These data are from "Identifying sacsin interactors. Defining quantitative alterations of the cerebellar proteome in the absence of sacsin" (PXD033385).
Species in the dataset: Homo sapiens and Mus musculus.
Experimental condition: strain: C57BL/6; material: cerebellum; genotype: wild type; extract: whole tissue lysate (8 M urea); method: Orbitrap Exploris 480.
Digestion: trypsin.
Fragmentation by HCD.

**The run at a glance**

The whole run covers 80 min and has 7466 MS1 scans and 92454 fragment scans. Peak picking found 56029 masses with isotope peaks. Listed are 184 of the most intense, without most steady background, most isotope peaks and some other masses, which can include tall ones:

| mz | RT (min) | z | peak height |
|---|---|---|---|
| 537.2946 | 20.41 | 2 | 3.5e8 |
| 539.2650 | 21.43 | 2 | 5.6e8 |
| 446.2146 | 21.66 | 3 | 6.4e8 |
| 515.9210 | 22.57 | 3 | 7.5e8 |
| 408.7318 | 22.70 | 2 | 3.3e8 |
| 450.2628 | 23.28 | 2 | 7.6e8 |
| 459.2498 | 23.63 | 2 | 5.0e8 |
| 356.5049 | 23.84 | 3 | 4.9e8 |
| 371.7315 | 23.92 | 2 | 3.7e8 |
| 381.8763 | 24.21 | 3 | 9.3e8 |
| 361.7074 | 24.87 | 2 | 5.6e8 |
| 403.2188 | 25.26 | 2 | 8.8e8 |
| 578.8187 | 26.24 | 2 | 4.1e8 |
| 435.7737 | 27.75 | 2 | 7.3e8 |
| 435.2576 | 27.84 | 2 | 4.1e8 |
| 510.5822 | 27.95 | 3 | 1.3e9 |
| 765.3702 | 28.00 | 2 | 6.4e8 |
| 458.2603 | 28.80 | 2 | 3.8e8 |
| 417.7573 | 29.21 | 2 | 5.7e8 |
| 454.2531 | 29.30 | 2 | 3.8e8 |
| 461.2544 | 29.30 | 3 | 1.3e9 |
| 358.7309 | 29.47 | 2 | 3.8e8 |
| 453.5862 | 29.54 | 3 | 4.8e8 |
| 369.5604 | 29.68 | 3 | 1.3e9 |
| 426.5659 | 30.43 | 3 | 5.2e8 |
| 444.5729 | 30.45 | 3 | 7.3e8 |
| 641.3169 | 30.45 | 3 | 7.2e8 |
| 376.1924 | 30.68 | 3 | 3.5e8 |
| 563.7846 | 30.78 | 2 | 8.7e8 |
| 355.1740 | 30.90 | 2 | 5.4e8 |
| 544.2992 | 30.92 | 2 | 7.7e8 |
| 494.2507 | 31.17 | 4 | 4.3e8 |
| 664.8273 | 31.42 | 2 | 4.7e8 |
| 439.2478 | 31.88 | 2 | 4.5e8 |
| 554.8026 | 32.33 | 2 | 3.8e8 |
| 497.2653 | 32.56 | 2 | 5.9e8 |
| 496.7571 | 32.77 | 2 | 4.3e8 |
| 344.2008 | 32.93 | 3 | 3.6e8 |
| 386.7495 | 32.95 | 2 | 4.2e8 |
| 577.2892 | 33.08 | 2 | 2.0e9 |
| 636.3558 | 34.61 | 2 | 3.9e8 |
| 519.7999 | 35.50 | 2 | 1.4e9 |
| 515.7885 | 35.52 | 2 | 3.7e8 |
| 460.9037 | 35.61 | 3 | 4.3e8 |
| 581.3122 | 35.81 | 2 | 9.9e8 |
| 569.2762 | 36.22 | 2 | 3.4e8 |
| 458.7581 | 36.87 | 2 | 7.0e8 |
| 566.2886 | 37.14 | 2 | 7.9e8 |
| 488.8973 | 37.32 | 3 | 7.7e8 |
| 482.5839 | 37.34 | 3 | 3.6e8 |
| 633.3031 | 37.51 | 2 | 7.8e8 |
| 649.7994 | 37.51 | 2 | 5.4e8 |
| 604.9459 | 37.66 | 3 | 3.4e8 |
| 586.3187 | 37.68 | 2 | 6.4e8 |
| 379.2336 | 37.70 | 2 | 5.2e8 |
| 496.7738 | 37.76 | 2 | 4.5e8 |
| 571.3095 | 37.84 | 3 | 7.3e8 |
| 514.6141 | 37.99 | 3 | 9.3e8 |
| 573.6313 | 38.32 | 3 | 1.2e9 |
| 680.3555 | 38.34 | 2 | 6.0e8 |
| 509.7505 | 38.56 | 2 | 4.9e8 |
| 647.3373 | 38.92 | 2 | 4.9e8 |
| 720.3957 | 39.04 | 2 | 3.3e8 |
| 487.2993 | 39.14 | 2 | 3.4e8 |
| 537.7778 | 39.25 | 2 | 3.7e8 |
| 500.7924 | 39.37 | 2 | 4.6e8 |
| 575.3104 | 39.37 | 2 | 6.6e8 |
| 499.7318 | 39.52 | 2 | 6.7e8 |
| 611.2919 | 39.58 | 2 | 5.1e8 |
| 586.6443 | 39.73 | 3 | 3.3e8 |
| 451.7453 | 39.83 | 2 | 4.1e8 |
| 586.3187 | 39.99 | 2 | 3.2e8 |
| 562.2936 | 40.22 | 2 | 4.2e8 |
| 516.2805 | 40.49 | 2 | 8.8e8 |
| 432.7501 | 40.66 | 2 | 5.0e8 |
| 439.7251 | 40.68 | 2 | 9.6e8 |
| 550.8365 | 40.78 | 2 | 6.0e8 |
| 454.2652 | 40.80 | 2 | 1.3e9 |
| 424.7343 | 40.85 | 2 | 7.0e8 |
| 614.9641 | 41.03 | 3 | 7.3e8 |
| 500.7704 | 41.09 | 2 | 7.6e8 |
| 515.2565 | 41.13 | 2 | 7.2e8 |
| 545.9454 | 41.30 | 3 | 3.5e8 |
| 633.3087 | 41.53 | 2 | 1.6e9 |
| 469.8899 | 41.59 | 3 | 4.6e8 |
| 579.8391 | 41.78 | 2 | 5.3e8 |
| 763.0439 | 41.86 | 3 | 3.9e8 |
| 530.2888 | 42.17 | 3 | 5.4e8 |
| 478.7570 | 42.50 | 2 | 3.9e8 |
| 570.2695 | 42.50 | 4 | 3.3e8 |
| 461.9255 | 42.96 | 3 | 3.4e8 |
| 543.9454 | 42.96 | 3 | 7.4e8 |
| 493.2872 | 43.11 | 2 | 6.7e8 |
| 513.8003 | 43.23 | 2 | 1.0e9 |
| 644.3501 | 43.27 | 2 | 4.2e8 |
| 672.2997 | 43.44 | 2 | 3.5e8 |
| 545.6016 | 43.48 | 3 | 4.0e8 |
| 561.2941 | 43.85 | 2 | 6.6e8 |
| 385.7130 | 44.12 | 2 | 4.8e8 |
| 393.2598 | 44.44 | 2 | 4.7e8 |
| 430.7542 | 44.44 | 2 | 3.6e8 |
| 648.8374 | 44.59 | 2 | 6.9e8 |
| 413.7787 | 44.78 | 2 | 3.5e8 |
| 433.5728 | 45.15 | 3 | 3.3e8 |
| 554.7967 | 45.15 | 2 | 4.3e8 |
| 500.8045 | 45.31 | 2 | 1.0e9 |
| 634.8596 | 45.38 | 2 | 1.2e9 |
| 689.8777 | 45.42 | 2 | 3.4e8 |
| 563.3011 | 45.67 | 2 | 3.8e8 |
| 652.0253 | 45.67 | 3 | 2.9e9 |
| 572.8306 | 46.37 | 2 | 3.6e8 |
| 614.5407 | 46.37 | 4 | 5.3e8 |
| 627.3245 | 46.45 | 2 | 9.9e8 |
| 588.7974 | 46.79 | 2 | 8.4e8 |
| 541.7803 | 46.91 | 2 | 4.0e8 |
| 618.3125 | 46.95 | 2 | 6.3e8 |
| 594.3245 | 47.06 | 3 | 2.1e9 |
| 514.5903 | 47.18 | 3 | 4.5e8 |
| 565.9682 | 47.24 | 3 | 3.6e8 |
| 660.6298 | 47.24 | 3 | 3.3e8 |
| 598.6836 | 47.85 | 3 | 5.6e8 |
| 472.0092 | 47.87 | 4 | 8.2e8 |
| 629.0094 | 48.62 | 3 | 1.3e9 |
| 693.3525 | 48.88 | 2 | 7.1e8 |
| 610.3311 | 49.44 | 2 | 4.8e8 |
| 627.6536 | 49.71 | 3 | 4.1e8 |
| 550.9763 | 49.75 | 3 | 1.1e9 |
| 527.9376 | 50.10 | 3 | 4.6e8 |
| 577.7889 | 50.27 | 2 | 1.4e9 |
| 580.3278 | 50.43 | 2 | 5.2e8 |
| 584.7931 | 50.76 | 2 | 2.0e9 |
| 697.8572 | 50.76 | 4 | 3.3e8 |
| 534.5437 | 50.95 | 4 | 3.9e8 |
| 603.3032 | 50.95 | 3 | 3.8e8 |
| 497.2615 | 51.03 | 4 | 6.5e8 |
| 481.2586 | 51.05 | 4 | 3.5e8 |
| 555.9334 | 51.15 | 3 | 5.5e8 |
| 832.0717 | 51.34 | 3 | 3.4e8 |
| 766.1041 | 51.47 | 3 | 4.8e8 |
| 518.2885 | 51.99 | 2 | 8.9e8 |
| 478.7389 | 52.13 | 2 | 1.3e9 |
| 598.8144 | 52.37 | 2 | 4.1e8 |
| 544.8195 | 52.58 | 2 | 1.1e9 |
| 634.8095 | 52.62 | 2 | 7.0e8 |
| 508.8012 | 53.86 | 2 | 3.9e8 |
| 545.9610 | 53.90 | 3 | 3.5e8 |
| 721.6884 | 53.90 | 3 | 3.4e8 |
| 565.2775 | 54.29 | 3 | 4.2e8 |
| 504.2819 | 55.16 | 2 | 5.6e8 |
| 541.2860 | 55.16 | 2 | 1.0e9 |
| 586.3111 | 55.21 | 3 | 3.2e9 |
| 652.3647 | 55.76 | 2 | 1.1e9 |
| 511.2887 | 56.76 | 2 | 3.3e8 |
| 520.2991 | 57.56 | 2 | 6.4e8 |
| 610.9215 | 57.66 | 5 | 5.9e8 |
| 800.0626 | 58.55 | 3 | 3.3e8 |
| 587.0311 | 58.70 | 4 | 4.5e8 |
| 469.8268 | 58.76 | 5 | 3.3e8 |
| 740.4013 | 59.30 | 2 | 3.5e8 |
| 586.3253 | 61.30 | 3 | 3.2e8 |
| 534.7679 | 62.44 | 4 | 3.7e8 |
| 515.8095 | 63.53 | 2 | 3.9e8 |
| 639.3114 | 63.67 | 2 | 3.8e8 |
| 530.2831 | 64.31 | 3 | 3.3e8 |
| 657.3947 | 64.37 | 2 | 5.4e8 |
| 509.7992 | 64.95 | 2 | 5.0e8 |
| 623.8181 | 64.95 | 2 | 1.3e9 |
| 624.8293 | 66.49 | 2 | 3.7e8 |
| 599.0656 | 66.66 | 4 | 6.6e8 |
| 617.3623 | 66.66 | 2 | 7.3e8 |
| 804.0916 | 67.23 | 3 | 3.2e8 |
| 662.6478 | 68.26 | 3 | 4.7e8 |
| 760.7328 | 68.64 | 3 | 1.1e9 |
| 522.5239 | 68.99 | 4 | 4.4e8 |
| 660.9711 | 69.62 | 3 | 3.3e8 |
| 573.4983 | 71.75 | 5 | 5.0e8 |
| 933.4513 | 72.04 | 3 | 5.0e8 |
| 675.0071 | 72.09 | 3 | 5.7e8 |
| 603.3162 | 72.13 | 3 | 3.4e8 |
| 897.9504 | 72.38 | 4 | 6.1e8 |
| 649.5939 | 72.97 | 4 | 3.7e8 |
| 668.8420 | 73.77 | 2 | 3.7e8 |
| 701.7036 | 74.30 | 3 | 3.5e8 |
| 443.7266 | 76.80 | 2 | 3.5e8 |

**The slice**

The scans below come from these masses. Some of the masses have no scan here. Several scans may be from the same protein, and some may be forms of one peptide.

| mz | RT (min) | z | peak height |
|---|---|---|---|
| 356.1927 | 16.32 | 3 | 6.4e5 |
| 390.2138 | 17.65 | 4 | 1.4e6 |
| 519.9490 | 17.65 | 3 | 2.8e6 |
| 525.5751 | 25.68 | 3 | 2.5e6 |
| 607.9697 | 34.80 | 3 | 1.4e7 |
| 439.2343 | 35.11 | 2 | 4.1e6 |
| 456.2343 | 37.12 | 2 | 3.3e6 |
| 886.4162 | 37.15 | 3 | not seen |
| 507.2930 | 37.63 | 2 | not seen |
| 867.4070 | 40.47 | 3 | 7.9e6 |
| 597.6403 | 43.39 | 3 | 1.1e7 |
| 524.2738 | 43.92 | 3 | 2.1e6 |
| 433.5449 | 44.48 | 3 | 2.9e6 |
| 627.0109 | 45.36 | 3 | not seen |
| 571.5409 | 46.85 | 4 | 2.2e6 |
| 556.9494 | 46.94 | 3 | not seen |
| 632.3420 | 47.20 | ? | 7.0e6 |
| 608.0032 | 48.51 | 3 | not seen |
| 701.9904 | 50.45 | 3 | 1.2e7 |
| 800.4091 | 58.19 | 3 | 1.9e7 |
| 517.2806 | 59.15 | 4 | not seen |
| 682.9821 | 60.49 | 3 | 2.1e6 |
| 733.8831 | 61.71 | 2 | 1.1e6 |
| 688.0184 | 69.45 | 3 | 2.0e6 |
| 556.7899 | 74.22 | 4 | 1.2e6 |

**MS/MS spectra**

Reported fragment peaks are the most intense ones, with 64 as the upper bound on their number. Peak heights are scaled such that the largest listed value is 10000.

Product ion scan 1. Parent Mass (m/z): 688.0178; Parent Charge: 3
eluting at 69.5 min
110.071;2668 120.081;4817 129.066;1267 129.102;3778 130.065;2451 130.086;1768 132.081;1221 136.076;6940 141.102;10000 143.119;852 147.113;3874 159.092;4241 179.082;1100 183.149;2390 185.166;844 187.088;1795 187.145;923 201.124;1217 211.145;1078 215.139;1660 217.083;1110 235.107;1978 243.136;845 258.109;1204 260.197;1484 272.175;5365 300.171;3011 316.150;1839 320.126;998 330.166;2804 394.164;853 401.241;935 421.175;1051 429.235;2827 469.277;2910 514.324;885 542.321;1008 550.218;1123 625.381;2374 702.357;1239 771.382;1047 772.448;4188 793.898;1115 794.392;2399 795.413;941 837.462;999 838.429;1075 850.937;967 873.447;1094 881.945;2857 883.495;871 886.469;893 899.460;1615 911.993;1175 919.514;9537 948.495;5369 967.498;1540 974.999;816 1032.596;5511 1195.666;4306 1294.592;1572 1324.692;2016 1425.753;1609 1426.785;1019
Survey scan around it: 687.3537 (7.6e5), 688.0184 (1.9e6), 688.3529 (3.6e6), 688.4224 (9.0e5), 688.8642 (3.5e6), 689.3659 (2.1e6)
Annotation: y7 at 919.514, Y immonium at 136.076, y8 at 1032.596, a2 at 272.175, F immonium at 120.081, y9 at 1195.666, W immonium at 159.092, y6 at 772.448, y1 at 147.113, y1-H2O at 129.102, b2 at 300.171, y4 at 469.277, y14²⁺ at 881.945, y5 at 625.381, y1-NH3 at 130.086, y11 at 1425.753, y13²⁺ at 838.429, int YTE at 394.164
Assignment: IWSSYTEYIFFRPPQK
How sure: 0.99
From: BTB/POZ domain-containing protein KCTD8 (Kctd8, Q50H33)

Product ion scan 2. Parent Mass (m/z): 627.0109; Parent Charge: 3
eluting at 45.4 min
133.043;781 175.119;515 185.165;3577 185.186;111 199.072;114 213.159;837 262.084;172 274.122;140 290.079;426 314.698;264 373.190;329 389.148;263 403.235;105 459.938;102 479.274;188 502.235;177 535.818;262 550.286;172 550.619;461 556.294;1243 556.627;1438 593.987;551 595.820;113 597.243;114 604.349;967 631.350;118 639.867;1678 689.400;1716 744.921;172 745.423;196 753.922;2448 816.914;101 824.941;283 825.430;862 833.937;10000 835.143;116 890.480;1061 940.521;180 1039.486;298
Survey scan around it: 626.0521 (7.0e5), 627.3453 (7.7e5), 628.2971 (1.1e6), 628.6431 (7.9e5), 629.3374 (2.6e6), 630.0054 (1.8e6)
Annotation: y14²⁺ at 833.937, a2 at 185.165, y13²⁺ at 753.922, y12²⁺ at 689.400, y11²⁺ at 639.867, y14³⁺ isotope at 556.627, y14³⁺ at 556.294, y15²⁺ at 890.480, y10²⁺ at 604.349, y14-NH3²⁺ at 825.430, b2 at 213.159, C(cam) immonium at 133.043, y15³⁺ at 593.987, y1 at 175.119, int C(cam)E at 290.079, b3 at 373.190, y5²⁺ at 314.698, int C(cam)EV at 389.148, y9²⁺ at 535.818, y13-H2O²⁺ isotope at 745.423, y8²⁺ at 479.274, y8-NH3 at 940.521, b4 at 502.235, y13-H2O²⁺ at 744.921, int C(cam)E-CO at 262.084, int IC(cam) at 274.122, y11-NH3²⁺ at 631.350
Assignment: VIC(cam)EVAHITLDRSPLR
How sure: 0.99
From: Tyrosine-protein phosphatase non-receptor type substrate 1 (Sirpa, P97797)

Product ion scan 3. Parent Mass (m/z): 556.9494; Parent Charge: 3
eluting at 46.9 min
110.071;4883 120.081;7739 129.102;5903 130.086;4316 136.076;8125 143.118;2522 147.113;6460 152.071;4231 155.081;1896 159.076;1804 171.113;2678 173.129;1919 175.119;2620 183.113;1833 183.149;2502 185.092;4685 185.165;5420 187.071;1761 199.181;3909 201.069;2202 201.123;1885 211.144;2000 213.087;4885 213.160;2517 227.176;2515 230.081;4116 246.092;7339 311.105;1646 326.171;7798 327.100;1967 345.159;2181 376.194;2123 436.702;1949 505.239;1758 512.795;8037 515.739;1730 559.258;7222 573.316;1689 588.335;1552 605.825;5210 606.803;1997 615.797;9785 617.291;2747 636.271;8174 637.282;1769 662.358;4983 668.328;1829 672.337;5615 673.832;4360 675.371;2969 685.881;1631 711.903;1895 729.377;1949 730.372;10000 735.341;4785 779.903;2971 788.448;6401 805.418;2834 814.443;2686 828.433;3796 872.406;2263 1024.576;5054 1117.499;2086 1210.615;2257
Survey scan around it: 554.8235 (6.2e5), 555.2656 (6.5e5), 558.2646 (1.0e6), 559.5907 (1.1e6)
Annotation: y12²⁺ at 615.797, y6 at 636.271, b3 at 326.171, y11²⁺ at 559.258, y13²⁺ at 672.337, b2 at 213.087, H immonium at 110.071, y7 at 735.341, a2 at 185.092, y1 at 175.119, y8 at 872.406, y4 at 376.194, y11 at 1117.499, y12-H2O²⁺ at 606.803, y8²⁺ at 436.702, y5 at 505.239, y10²⁺ at 515.739
Assignment: DPLLLSGTHVMEGSGR
How sure: 0.99
From: Plasma membrane calcium-transporting ATPase 1 (Atp2b1, G5E829)

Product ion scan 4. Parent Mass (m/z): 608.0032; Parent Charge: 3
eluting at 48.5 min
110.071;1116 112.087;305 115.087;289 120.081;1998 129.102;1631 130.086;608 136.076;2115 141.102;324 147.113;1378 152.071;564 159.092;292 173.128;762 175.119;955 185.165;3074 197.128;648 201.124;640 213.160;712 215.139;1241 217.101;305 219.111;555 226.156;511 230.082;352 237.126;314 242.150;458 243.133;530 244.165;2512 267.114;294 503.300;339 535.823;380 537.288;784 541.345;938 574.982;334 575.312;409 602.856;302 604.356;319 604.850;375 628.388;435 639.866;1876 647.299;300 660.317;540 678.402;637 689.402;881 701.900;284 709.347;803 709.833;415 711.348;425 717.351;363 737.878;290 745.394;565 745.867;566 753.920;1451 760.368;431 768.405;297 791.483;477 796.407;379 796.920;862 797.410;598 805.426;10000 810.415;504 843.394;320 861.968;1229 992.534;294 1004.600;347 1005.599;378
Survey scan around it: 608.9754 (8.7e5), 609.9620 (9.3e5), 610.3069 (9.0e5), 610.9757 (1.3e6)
Relative to scan 2, the neutral mass is about 57.02 Da lighter. The peaks in common include that scan's b2, y1, y9²⁺, y11²⁺, y12²⁺ and y13²⁺. Moved by the same mass, divided by the ion's charge: that scan's y14²⁺ to 805.426, y14³⁺ to 537.288, y15²⁺ to 861.968, y15³⁺ to 574.982.
Annotation: y14²⁺ at 805.426, a2 at 185.165, y11²⁺ at 639.866, y13²⁺ at 753.920, int IT at 215.139, y15²⁺ at 861.968, H immonium at 110.071, y1 at 175.119, y12²⁺ at 689.402, y14-NH3²⁺ at 796.920, y14³⁺ at 537.288, b2 at 213.160, int IT-H2O at 197.128, y5 at 628.388, y15³⁺ isotope at 575.312, y9²⁺ at 535.823, y15³⁺ at 574.982, int IC at 217.101, R-NH3 immonium at 112.087
Assignment: VICEVAHITLDRSPLR
How sure: 0.99
From: Tyrosine-protein phosphatase non-receptor type substrate 1 (Sirpa, P97797)

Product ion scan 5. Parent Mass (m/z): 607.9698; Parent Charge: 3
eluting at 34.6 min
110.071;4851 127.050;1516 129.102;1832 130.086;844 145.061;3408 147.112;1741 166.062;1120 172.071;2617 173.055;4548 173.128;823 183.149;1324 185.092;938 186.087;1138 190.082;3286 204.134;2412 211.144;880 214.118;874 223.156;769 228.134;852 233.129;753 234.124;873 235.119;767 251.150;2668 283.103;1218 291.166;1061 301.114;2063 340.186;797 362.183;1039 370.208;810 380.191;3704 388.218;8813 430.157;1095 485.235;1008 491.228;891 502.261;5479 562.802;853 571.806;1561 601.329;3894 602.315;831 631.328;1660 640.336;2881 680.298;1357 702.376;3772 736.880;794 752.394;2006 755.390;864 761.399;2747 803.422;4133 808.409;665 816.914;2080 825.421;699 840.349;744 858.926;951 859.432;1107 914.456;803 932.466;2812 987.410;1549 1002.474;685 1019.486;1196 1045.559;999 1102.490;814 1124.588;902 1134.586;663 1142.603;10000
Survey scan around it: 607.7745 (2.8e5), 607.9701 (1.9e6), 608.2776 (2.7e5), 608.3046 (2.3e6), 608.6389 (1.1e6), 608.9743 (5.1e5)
Annotation: y11 at 1142.603, y4 at 388.218, y5 at 502.261, H immonium at 110.071, b2 at 173.055, y8 at 803.422, y6 at 601.329, y7 at 702.376, int ELH at 380.191, a2 at 145.061, y12²⁺ at 640.336, y9 at 932.466, y14²⁺ at 761.399, int LH at 251.150, y2 at 204.134, y15-NH3²⁺ at 816.914, b3 at 301.114, y14-H2O²⁺ at 752.394, y1-H2O at 129.102, y1 at 147.112, y12-H2O²⁺ at 631.328, y11²⁺ at 571.806, b6 at 680.298, int PL-CO at 183.149, b3-H2O at 283.103, b9 at 1019.486, int GQ at 186.087, b4 at 430.157, y3 at 291.166, int ELH-H2O at 362.183, y5-NH3 at 485.235, y10 at 1045.559, int PS at 185.092, y11-H2O at 1124.588, int PL at 211.144, int VN at 214.118, y11-H2O²⁺ at 562.802, y1-NH3 at 130.086, y4-H2O at 370.208, y9-H2O at 914.456, int PLE at 340.186, int LH-CO at 223.156, int HP at 235.119, y15²⁺ at 825.421
Assignment: DGQELHPLETTVNPSGK
How sure: 0.99
From: Tyrosine-protein phosphatase non-receptor type substrate 1 (Sirpa, P97797)

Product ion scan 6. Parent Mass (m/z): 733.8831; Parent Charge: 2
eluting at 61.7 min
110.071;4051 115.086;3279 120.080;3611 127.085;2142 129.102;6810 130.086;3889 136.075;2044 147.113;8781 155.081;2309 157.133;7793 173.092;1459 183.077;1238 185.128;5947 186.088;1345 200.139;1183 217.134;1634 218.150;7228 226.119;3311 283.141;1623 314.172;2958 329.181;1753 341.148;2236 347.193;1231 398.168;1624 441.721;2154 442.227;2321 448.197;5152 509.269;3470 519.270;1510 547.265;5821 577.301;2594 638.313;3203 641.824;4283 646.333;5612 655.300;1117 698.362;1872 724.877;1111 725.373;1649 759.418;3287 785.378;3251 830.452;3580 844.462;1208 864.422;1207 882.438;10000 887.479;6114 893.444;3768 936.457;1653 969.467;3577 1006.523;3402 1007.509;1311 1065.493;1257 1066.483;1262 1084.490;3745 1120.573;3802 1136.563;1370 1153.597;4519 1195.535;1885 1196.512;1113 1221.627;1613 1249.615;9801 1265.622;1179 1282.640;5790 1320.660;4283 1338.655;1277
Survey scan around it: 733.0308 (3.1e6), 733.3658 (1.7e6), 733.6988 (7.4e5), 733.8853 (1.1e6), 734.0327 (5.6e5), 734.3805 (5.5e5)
Annotation: b10 at 1249.615, y1 at 147.113, a2 at 157.133, y2 at 218.150, y1-H2O at 129.102, b2 at 185.128, int NRFE at 547.265, y10 at 1282.640, y9 at 1153.597, y10²⁺ at 641.824, b11 at 1320.660, y1-NH3 at 130.086, b9 at 1120.573, y7 at 893.444, F immonium at 120.080, y8 at 1006.523, b3 at 314.172, y9²⁺ at 577.301, y11²⁺ at 698.362, y3-H2O at 329.181, prec-NH3²⁺ at 725.373, a10 at 1221.627, y9-NH3 at 1136.563, y3 at 347.193, b7 at 844.462, y2-H2O at 200.139, y10-NH3 at 1265.622, prec-H2O²⁺ at 724.877
Assignment: ALEFLNRFEEAK
How sure: 0.99
From: Stress-induced-phosphoprotein 1 (Stip1, Q60864)

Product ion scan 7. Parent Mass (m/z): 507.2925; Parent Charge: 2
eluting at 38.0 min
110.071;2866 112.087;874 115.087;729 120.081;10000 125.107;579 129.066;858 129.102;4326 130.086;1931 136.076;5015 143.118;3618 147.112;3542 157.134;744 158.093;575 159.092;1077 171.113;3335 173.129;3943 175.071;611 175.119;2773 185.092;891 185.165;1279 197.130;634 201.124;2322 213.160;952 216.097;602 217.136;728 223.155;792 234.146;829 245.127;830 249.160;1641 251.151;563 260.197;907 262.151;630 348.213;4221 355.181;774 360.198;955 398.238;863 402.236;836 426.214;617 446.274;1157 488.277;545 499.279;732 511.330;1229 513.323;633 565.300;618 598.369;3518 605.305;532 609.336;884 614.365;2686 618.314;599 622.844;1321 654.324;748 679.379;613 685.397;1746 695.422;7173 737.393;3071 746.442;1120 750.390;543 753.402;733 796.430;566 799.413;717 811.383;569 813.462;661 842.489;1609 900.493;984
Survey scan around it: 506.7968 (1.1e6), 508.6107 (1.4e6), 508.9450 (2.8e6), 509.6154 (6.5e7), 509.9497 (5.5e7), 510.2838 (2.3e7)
Annotation: y1-H2O at 129.102, a2 at 173.129, y1 at 147.112, y5 at 614.365, b2 at 201.124, y1-NH3 at 130.086, y6 at 685.397, y3 at 446.274, W immonium at 159.092, y8 at 900.493, y2 at 260.197, y7 at 813.462, int APAW at 426.214, y7-NH3 at 796.430
Assignment: LSQAPAWIK
How sure: 0.99
From: Ankyrin repeat domain-containing protein 34B (Ankrd34b, Q3UUF8)

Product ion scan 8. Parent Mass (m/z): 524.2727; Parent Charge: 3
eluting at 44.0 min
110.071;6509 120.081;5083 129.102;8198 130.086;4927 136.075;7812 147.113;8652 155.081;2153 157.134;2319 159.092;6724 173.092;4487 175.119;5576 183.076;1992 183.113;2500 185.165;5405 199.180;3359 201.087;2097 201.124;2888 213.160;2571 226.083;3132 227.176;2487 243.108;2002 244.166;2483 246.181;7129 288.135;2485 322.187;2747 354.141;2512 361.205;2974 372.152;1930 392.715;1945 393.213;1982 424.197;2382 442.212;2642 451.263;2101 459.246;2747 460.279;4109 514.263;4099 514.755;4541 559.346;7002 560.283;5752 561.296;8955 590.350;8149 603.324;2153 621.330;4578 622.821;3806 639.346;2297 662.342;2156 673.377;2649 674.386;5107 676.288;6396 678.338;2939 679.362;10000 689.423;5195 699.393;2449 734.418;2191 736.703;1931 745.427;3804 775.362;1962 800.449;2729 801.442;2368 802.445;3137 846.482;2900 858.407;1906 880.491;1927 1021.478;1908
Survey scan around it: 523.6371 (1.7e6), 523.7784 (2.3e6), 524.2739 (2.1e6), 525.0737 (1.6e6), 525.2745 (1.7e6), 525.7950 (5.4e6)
Annotation: y5 at 676.288, y1 at 175.119, a2 at 199.180, b2 at 227.176, y6 at 775.362
Assignment: ILEVVNQVQDEER
How sure: 0.90
From: Endonuclease domain-containing 1 protein (Endod1, Q8C522)

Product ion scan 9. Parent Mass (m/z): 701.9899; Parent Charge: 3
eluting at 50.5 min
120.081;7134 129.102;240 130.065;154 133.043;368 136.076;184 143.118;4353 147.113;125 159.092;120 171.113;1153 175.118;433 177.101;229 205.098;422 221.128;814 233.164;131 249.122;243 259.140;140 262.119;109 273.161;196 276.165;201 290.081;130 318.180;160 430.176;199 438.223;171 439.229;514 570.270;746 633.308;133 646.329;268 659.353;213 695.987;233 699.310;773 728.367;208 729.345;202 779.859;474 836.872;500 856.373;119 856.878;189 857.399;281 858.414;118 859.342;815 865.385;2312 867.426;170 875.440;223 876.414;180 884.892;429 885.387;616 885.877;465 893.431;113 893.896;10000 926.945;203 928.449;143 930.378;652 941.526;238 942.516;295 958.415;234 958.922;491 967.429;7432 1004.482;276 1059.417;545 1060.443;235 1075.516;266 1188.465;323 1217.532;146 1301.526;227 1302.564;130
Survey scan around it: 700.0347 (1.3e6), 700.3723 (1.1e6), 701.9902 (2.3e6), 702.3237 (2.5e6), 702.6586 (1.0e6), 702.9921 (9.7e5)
Annotation: y15²⁺ at 893.896, y16²⁺ at 967.429, F immonium at 120.081, a2 at 143.118, y14²⁺ at 865.385, b2 at 171.113, y6 at 859.342, y5 at 699.310, y4 at 570.270, y7 at 930.378, y15-NH3²⁺ at 885.387, y8 at 1059.417, y3 at 439.229, y13²⁺ at 836.872, y16-NH3²⁺ at 958.922, y12²⁺ at 779.859, y1 at 175.118, y15-H2O²⁺ at 884.892, int FG at 205.098, C(cam) immonium at 133.043, y9 at 1188.465, y16-H2O²⁺ at 958.415, prec-H2O³⁺ at 695.987, int FG-CO at 177.101, y2 at 276.165, y6²⁺ at 430.176, y14-NH3²⁺ at 856.878, Y immonium at 136.076, b3 at 318.180, y2-NH3 at 259.140, int C(cam)E at 290.081, y14-H2O²⁺ at 856.373, int FGG at 262.119
Assignment: GLFGGNTRIEEAC(cam)EMYTR
How sure: 0.99
From: Beta-soluble NSF attachment protein (Napb, P28663)

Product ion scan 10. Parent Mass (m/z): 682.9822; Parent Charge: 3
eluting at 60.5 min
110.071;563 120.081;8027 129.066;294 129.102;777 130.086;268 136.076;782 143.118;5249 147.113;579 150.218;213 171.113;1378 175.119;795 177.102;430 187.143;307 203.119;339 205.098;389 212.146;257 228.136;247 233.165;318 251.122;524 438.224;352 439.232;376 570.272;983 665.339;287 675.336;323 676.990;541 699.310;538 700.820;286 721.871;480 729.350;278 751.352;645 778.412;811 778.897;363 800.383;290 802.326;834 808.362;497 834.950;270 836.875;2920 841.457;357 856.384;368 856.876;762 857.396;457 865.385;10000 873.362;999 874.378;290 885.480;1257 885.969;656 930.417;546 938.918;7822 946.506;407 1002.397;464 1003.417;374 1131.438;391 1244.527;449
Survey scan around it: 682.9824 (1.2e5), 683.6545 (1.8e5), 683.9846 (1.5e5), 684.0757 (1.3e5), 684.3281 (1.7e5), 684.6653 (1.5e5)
Relative to scan 9, this peptide measures about 57.02 Da lighter. The peaks in common include scan 9's b2, y1, y3, y4 and y5. Moved by the same mass, divided by the ion's charge: scan 9's y6 to 802.326, y7 to 873.362, y8 to 1002.397, y9 to 1131.438, y12²⁺ to 751.352.
Annotation: y15²⁺ at 865.385, F immonium at 120.081, y16²⁺ at 938.918, a2 at 143.118, y14²⁺ at 836.875, b2 at 171.113, y7 at 873.362, y4 at 570.272, y6 at 802.326, y1 at 175.119, Y immonium at 136.076, y15-NH3²⁺ at 856.876, y12²⁺ at 751.352, y16-NH3²⁺ at 930.417, prec-H2O³⁺ at 676.990, y5 at 699.310, y13²⁺ at 808.362, y8 at 1002.397, y10 at 1244.527, int FG-CO at 177.102, y9 at 1131.438, int FG at 205.098, y3 at 439.232, y15-H2O²⁺ at 856.384, y11²⁺ at 700.820
Assignment: GLFGGNTRIEEACEMYTR
How sure: 0.99
From: Beta-soluble NSF attachment protein (Napb, P28663)

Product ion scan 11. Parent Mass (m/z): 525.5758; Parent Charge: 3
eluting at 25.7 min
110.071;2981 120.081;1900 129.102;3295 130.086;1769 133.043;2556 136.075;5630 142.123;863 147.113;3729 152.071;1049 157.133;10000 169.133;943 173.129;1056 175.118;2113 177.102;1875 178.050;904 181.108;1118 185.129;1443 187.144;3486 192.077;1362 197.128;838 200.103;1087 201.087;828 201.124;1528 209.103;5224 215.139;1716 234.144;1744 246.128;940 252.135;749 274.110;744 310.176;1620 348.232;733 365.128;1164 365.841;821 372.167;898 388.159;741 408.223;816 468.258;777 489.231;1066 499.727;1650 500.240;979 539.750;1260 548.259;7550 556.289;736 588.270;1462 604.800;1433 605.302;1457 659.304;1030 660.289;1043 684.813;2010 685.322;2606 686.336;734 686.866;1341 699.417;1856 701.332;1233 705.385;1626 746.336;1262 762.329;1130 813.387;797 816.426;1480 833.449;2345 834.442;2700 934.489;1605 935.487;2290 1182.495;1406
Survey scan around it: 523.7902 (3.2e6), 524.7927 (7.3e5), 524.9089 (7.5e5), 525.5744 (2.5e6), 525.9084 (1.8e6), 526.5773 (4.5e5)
Annotation: nothing assigned
Assignment: unknown

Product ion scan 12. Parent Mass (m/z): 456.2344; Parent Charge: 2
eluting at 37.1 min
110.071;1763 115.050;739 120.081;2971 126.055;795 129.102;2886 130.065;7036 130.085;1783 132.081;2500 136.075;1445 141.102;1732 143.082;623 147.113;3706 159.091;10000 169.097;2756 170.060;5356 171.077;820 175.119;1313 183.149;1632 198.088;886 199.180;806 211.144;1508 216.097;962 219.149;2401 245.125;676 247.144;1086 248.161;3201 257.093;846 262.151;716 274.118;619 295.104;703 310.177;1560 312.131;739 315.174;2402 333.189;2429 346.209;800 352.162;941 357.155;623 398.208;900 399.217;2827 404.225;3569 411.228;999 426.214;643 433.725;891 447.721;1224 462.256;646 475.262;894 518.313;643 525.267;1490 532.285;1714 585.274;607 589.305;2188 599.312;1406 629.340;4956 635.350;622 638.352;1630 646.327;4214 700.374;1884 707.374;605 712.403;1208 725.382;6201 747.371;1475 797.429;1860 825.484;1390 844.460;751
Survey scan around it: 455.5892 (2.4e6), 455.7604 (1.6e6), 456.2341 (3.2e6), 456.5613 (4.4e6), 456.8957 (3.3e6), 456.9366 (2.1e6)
Annotation: W immonium at 159.091, y6 at 725.382, y1 at 147.113, y1-H2O at 129.102, y1-NH3 at 130.085, y5 at 638.352, y2 at 310.177, y4 at 525.267, Y immonium at 136.075, prec-NH3²⁺ at 447.721, y3 at 411.228, b2 at 274.118, y6-H2O at 707.374
Assignment: WSLNTYK
How sure: 0.99
From: Arfaptin-1 (Arfip1, G5E8V9)
Further peaks fit a co-eluting peptide: VFTSWTGGGAAASR (3+), giving y1 at 175.119, b2 at 247.144, y2 at 262.151, y3 at 333.189, y4 at 404.225, y5 at 475.262, y6 at 532.285, y7 at 589.305, y8 at 646.327, y9 at 747.371

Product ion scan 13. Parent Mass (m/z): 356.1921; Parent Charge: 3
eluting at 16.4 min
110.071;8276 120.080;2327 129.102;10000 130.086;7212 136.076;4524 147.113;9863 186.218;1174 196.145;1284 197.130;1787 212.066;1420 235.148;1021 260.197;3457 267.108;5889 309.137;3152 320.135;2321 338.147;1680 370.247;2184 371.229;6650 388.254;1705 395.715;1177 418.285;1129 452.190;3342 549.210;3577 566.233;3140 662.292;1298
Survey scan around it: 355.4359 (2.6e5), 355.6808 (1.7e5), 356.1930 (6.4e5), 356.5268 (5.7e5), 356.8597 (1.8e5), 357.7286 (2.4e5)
Annotation: y1-H2O at 129.102, y1 at 147.113, H immonium at 110.071, y1-NH3 at 130.086, y3-NH3 at 371.229, b2 at 267.108, b5-NH3 at 549.210, y2 at 260.197, b4 at 452.190, b5 at 566.233, b3-H2O at 320.135, y3-H2O at 370.247, y3 at 388.254, b3 at 338.147, b6-NH3 at 662.292
Assignment: HEANNLQLK
How sure: 0.99
From: Stress-induced-phosphoprotein 1 (Stip1, Q60864)

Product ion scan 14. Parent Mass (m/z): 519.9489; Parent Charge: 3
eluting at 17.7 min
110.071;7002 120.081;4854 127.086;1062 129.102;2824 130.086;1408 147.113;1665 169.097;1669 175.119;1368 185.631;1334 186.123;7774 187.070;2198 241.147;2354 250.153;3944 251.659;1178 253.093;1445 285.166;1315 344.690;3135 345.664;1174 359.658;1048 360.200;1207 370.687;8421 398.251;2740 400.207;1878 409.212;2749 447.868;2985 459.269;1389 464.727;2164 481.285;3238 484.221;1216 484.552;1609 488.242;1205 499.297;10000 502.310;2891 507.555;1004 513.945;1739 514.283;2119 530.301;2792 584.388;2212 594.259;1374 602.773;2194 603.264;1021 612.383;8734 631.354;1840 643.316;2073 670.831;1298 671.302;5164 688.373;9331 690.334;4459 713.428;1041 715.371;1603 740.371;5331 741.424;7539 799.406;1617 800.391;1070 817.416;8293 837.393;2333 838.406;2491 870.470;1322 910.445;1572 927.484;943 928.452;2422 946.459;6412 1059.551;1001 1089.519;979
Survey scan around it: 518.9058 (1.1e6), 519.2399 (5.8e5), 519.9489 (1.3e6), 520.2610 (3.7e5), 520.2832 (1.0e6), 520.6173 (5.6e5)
Annotation: b4 at 499.297, y6 at 688.373, b5 at 612.383, y7 at 817.416, b6 at 741.424, y8 at 946.459, b4²⁺ at 250.153, b4-H2O at 481.285, y6²⁺ at 344.690, y4 at 502.310, y1-H2O at 129.102, y7²⁺ at 409.212, b3 at 398.251, y8-H2O at 928.452, b4-H2O²⁺ at 241.147, a5 at 584.388, int EG at 187.070, y8-H2O²⁺ at 464.727, prec-H2O³⁺ isotope at 514.283, y7-H2O²⁺ at 400.207, y5 at 631.354, prec-H2O³⁺ at 513.945, y1 at 147.113, y7-H2O at 799.406, y1-NH3 at 130.086, b7 at 870.470, b2 at 285.166, y4²⁺ at 251.659, y7-NH3 at 800.391, a6 at 713.428, y9 at 1059.551, b8 at 927.484
Assignment: RQITIEEGEQRAK
How sure: 0.99
From: Ras-related protein Rab-6B (Rab6b, P61294)
Further peaks fit a co-eluting peptide: NVHDNHFC(cam)AVNAR (3+), giving y1 at 175.119, y3 at 360.200, y4 at 459.269, y5 at 530.301, y6 at 690.334

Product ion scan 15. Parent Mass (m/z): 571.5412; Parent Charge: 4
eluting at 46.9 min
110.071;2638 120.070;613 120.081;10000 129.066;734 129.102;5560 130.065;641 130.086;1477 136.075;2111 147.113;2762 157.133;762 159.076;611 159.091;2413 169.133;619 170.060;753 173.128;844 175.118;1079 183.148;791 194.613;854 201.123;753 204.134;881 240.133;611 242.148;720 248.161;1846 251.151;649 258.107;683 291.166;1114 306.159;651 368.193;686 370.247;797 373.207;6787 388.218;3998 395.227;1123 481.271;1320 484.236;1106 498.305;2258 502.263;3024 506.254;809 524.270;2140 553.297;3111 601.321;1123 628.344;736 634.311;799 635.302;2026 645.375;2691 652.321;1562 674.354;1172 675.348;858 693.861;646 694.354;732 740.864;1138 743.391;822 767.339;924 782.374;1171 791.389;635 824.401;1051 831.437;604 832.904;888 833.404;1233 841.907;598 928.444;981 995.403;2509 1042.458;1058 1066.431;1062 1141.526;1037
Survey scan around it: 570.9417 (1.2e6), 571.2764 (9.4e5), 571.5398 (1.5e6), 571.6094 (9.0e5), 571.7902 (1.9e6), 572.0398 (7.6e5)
Compared with scan 5, this peptide measures about 461.25 Da heavier. Recurring here: that scan's y1, y2, y3, y4 and y5.
Annotation: F immonium at 120.081, y1-H2O at 129.102, y4 at 388.218, y5 at 502.263, y1 at 147.113, H immonium at 110.071, W immonium at 159.091, y1-NH3 at 130.086, b14-NH3²⁺ at 833.404, b13-H2O²⁺ at 782.374, b12²⁺ at 740.864, y3 at 291.166, b14-H2O²⁺ at 832.904, y2 at 204.134, y4²⁺ at 194.613, a2 at 306.159, b13²⁺ at 791.389, b14²⁺ at 841.907
Assignment: WFKDGQELHPLETTVNPSGK
How sure: 0.99
From: Tyrosine-protein phosphatase non-receptor type substrate 1 (Sirpa, P97797)

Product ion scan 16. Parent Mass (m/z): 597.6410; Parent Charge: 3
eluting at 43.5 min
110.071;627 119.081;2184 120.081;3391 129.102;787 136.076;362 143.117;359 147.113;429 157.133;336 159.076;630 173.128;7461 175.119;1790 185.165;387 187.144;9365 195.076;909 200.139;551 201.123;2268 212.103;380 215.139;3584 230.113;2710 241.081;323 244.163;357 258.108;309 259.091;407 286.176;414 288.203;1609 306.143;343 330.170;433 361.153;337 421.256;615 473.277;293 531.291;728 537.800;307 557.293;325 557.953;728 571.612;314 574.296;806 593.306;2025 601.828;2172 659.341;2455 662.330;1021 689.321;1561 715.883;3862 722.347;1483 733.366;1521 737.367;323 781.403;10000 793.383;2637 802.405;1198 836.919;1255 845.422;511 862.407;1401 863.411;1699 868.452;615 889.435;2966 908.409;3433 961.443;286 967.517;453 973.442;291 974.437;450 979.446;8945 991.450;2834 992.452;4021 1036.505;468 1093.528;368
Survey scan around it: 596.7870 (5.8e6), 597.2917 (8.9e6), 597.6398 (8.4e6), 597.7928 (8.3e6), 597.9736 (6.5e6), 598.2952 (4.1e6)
Annotation: y13²⁺ at 781.403, y12²⁺ at 715.883, b2 at 230.113, y11²⁺ at 659.341, y10²⁺ at 601.828, y1 at 175.119, y14-NH3²⁺ at 836.919, b2-H2O at 212.103, b3 at 361.153, y9²⁺ at 537.800, y8²⁺ at 473.277
Assignment: TQMLDQEELLASTRR
How sure: 0.99
From: Kinesin-1 heavy chain (Kif5b, Q61768)
Further peaks fit a co-eluting peptide: TGFSLDNGDLR (2+), giving b2 at 159.076, y2 at 288.203, b3 at 306.143, y5 at 574.296, y6 at 689.321, y7 at 802.405, y8 at 889.435, y9 at 1036.505, y10 at 1093.528

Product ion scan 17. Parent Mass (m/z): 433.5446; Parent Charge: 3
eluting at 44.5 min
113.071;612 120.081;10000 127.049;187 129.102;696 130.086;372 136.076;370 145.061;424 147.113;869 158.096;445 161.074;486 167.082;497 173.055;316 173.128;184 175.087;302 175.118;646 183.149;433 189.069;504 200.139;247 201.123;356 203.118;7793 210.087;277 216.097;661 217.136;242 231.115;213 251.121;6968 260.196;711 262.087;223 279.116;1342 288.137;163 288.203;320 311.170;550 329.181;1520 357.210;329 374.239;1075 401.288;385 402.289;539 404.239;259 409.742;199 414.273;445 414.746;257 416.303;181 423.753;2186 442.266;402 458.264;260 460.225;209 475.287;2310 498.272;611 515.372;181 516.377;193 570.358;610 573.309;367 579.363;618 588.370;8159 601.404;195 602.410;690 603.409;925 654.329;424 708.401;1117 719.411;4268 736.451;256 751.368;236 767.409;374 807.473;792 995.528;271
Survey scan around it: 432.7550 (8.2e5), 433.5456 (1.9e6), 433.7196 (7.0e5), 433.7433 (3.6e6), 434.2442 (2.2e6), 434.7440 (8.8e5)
Annotation: y5 at 708.401, y1 at 147.113, y6 at 807.473, y1-H2O at 129.102, y4 at 579.363, y8²⁺ at 498.272, a2 at 145.061, y1-NH3 at 130.086, Y immonium at 136.076, b2 at 173.055, y8 at 995.528, y6²⁺ at 404.239, y3-NH3²⁺ at 200.139, y3 at 416.303
Assignment: DGMGMVEYLRK
How sure: 0.90
From: Serine/arginine-rich splicing factor 9 (Srsf9, Q9D0B0)

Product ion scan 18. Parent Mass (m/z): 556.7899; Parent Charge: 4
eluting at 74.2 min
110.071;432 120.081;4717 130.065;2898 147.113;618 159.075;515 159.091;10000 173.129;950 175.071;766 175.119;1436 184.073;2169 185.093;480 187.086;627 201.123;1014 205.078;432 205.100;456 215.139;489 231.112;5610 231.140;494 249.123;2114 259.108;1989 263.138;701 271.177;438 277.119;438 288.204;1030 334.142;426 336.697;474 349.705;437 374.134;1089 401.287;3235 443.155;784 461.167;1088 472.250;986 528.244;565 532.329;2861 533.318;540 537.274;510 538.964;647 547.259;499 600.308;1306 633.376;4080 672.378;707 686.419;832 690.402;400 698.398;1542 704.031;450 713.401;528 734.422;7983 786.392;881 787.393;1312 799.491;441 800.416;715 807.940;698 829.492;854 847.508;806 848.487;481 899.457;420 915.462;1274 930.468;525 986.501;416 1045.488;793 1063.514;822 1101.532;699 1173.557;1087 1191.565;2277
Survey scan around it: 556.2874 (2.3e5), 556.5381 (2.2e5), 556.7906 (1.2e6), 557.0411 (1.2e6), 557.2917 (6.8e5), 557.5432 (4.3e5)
Annotation: W immonium at 159.091, y6 at 734.422, F immonium at 120.081, y5 at 633.376, y3 at 401.287, y4 at 532.329, b10 at 1191.565, a2 at 249.123, b2-H2O at 259.108, y1 at 175.119, b13-H2O²⁺ at 787.393, b3-H2O at 374.134, b4-H2O at 461.167, b10-H2O at 1173.557, y2 at 288.204, int SI at 201.123, int SRLD at 472.250, int SI-CO at 173.129, y7-H2O at 829.492, b9 at 1063.514, y7 at 847.508, b9-H2O at 1045.488, y13-H2O²⁺ at 807.940, b8-H2O at 930.468, int LT at 215.139, b2 at 277.119, y2-NH3 at 271.177, int TTM at 334.142
Assignment: EFDSISRLDQWLTTMLLR
How sure: 0.99
From: Beta-soluble NSF attachment protein (Napb, P28663)

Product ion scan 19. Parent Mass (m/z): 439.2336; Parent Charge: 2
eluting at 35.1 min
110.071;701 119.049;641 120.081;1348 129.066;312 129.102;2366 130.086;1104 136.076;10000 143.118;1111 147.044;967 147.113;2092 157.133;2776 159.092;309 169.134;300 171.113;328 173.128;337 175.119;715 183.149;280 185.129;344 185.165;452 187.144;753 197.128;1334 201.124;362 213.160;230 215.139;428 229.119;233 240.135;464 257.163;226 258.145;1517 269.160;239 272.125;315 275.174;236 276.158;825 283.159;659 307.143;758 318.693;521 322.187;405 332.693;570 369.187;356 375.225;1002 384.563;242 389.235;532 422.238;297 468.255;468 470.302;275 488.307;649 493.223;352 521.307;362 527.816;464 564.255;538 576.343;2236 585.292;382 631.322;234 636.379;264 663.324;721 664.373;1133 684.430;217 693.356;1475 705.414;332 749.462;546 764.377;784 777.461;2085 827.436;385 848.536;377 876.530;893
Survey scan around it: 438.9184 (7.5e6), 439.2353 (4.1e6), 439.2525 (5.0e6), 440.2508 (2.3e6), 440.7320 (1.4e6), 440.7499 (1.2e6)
Annotation: y1-H2O at 129.102, y1 at 147.113, b2-H2O at 197.128, y1-NH3 at 130.086, y6 at 764.377, y2 at 307.143, a2 at 187.144, y5 at 663.324, y4 at 564.255, b2 at 215.139, y3 at 493.223, W immonium at 159.092
Assignment: ITVAWC(cam)K
How sure: 0.95
From: DNA topoisomerase 1 (Top1, Q04750)

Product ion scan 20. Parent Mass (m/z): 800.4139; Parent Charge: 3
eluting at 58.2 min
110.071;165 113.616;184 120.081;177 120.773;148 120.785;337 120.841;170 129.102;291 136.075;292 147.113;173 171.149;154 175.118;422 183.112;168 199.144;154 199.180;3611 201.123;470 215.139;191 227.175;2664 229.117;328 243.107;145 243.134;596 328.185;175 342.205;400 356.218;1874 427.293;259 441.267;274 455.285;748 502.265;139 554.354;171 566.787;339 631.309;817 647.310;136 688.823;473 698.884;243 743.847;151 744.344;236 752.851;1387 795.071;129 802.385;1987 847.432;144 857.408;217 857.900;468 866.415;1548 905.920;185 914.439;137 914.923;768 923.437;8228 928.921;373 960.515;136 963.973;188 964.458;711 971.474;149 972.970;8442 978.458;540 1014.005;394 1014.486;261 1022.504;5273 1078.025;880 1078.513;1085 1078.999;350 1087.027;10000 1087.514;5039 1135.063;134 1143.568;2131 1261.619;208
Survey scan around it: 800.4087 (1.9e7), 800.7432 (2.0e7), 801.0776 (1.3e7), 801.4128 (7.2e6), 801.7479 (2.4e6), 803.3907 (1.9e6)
Annotation: y18²⁺ at 1087.027, y16²⁺ at 972.970, y15²⁺ at 923.437, y17²⁺ at 1022.504, a2 at 199.180, b2 at 227.175, y19²⁺ at 1143.568, y13²⁺ at 802.385, b3 at 356.218, y14²⁺ at 866.415, y12²⁺ at 752.851, y18-NH3²⁺ at 1078.513, y18-H2O²⁺ at 1078.025, y10²⁺ at 631.309, y15-NH3²⁺ at 914.923, b4 at 455.285, y16-NH3²⁺ at 964.458, int LE at 243.134, y11²⁺ at 688.823, int SL at 201.123, y14-NH3²⁺ at 857.900, y1 at 175.118, y9²⁺ at 566.787, int EV at 229.117, int LEVV at 441.267, a4 at 427.293, y12-NH3²⁺ at 744.344, y14-H2O²⁺ at 857.408, y10 at 1261.619, int LE-CO at 215.139, y16-H2O²⁺ at 963.973, int EVV at 328.185, b5 at 554.354, int SL-H2O at 183.112, int VV-CO at 171.149, int VV at 199.144, y12-H2O²⁺ at 743.847, int NQ at 243.107, y7 at 847.432, y8²⁺ at 502.265, y15-H2O²⁺ at 914.439, y5 at 647.310, y19-NH3²⁺ at 1135.063
Assignment: ILEVVNQVQDEERSLQSQER
How sure: 0.90
From: Endonuclease domain-containing 1 protein (Endod1, Q8C522)

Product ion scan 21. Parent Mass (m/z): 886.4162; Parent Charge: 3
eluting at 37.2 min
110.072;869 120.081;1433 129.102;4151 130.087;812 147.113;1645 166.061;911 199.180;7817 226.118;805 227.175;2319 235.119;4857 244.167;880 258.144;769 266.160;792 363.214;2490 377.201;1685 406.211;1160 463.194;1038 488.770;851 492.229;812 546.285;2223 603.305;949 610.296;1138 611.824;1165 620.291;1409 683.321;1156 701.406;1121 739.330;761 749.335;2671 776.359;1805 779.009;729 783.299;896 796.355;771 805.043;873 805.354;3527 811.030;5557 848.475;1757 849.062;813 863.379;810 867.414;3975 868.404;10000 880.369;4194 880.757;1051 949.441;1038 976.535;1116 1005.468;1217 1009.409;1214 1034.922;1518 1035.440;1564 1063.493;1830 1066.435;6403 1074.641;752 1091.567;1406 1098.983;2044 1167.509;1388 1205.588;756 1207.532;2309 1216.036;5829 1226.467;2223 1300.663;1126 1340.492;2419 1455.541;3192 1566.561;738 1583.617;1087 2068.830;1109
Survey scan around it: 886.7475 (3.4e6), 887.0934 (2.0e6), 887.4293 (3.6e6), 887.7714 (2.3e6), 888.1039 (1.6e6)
Annotation: a2 at 199.180, y9 at 1066.435, y20²⁺ at 1216.036, y20³⁺ at 811.030, int PH at 235.119, y7 at 880.369, y1-H2O at 129.102, y12 at 1455.541, y6 at 749.335, int PHK at 363.214, y11 at 1340.492, b2 at 227.175, y20-NH3²⁺ at 1207.532, y10 at 1226.467, y18²⁺ at 1098.983, y3 at 377.201, y1 at 147.113, y17²⁺ at 1034.922, F immonium at 120.081, y5 at 620.291, y19²⁺ at 1167.509, y8 at 1009.409, int PHKPQL at 701.406, y17 at 2068.830, y13 at 1583.617, prec-NH3³⁺ at 880.757, y13-H2O²⁺ at 783.299, H immonium at 110.072, y1-NH3 at 130.087, y4 at 492.229, int PQ at 226.118, int HK at 266.160, y2-H2O at 258.144, b9 at 1074.641, y13-NH3 at 1566.561
Assignment: LLPHKPQLFQDNC(cam)GEMEQDTEK
How sure: 0.99
From: Endonuclease domain-containing 1 protein (Endod1, Q8C522)

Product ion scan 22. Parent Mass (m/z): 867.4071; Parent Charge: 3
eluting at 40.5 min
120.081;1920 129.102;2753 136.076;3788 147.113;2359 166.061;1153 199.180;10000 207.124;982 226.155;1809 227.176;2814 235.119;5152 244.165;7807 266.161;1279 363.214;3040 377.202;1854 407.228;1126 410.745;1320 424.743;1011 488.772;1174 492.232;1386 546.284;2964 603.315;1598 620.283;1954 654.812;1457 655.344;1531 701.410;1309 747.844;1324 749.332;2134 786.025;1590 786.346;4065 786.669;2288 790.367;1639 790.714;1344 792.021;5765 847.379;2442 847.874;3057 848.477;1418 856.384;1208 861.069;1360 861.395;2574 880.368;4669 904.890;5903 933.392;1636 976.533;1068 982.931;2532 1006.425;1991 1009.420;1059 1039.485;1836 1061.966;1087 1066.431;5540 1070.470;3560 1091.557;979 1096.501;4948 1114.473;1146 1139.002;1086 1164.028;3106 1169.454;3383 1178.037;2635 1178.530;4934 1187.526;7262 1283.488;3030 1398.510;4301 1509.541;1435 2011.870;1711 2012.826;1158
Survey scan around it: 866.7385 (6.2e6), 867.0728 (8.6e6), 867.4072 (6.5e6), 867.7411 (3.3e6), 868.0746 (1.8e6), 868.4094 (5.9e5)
Compared with scan 21, the neutral mass is about 57.03 Da lighter. Shared peaks include that scan's y1, y3, y4, y5, y6, y7, y8 and y9. Shifted by that mass, divided by the ion's charge: scan 21's y10 to 1169.454, y11 to 1283.488, y12 to 1398.510, y17²⁺ to 1006.425, y18²⁺ to 1070.470.
Annotation: a2 at 199.180, y20²⁺ at 1187.526, y20³⁺ at 792.021, y9 at 1066.431, int PH at 235.119, y20-H2O²⁺ at 1178.530, y7 at 880.368, y12 at 1398.510, y18²⁺ at 1070.470, y10 at 1169.454, int PHK at 363.214, y11 at 1283.488, b2 at 227.176, y1-H2O at 129.102, prec-H2O³⁺ at 861.395, y1 at 147.113, y6 at 749.332, y17²⁺ at 1006.425, y5 at 620.283, F immonium at 120.081, y3 at 377.202, int KP at 226.155, y17 at 2011.870, y13-NH3 at 1509.541, y4 at 492.232, int PHKPQL at 701.410, int HK at 266.161, y18-NH3²⁺ at 1061.966, y19²⁺ at 1139.002, y8 at 1009.420, int PH-CO at 207.124
Assignment: LLPHKPQLFQDNCGEMEQDTEK
How sure: 0.99
From: Endonuclease domain-containing 1 protein (Endod1, Q8C522)

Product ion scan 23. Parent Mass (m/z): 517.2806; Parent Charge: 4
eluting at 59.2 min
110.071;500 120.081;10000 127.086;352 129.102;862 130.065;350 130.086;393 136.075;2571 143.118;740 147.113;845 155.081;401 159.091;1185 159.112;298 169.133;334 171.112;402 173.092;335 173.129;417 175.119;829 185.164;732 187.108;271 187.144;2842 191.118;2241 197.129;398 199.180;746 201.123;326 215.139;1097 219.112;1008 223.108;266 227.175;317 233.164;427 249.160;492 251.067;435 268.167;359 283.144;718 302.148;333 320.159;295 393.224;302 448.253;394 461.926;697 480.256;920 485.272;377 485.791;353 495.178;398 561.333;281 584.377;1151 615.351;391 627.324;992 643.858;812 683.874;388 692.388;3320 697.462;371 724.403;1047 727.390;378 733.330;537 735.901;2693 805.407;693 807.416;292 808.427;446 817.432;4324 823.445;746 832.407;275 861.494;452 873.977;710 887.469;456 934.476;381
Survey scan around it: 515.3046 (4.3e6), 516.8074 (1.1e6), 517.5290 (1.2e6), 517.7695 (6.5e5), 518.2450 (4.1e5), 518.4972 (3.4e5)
Annotation: F immonium at 120.081, y14²⁺ at 817.432, y12²⁺ at 692.388, int TL-CO at 187.144, y13²⁺ at 735.901, Y immonium at 136.075, a2 at 191.118, int TL at 215.139, b2 at 219.112, y5 at 627.324, y4 at 480.256, y1 at 175.119, y11²⁺ at 643.858, y7 at 823.445, y15²⁺ at 873.977, y12³⁺ at 461.926, H immonium at 110.071, y14-H2O²⁺ at 808.427, int PG at 155.081, int PV at 197.129, y10²⁺ at 615.351, y12-NH3²⁺ at 683.874, y13-NH3²⁺ at 727.390, int PG-CO at 127.086, int AT at 173.092, int PV-CO at 169.133, b3-H2O at 302.148, y3 at 393.224, b3 at 320.159
Assignment: FATLYSPGHRIPVFSAFR
How sure: 0.99
From: Endonuclease domain-containing 1 protein (Endod1, Q8C522)

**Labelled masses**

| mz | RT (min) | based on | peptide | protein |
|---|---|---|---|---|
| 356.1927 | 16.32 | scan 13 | HEANNLQLK | Stip1 |
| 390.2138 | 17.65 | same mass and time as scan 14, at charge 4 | RQITIEEGEQRAK | Rab6b |
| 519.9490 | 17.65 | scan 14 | RQITIEEGEQRAK | Rab6b |
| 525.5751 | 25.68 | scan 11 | no label | - |
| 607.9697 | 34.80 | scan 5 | DGQELHPLETTVNPSGK | Sirpa |
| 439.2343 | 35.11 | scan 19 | ITVAWC(cam)K | Top1 |
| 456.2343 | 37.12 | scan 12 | WSLNTYK | Arfip1 |
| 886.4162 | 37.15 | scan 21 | LLPHKPQLFQDNC(cam)GEMEQDTEK | Endod1 |
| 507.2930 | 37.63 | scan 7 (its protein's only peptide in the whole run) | LSQAPAWIK | Ankrd34b (rests on one peptide) |
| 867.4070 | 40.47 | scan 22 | LLPHKPQLFQDNCGEMEQDTEK | Endod1 |
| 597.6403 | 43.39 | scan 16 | TQMLDQEELLASTRR | Kif5b |
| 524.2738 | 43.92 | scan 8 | ILEVVNQVQDEER | Endod1 |
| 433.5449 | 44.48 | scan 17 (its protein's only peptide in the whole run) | DGMGMVEYLRK | Srsf9 (rests on one peptide) |
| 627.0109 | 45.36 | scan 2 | VIC(cam)EVAHITLDRSPLR | Sirpa |
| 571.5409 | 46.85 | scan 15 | WFKDGQELHPLETTVNPSGK | Sirpa |
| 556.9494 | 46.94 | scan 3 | DPLLLSGTHVMEGSGR | Atp2b1 |
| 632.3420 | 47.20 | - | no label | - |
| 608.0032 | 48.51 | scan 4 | VICEVAHITLDRSPLR | Sirpa |
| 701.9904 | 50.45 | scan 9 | GLFGGNTRIEEAC(cam)EMYTR | Napb |
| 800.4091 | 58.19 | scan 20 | ILEVVNQVQDEERSLQSQER | Endod1 |
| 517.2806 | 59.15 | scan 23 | FATLYSPGHRIPVFSAFR | Endod1 |
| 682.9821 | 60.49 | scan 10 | GLFGGNTRIEEACEMYTR | Napb |
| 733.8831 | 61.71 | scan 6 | ALEFLNRFEEAK | Stip1 |
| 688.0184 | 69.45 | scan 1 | IWSSYTEYIFFRPPQK | Kctd8 |
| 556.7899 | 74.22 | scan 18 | EFDSISRLDQWLTTMLLR | Napb |

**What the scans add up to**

- Scans 2, 4, 5 and 15: 3 peptides of Tyrosine-protein phosphatase non-receptor type substrate 1 (Sirpa, P97797). These scans cover residues 185-204 and 227-242 of its 513 residues.
- Scans 6 and 13: 2 peptides of Stress-induced-phosphoprotein 1 (Stip1, Q60864). These scans cover residues 81-92 and 101-109 of its 543 residues.
- Scans 8, 20, 21, 22 and 23: 4 peptides of Endonuclease domain-containing 1 protein (Endod1, Q8C522). These scans cover residues 65-82, 257-278 and 282-301 of its 501 residues.
- Scans 9, 10 and 18: 2 peptides of Beta-soluble NSF attachment protein (Napb, P28663). These scans cover residues 30-47 and 265-282 of its 298 residues.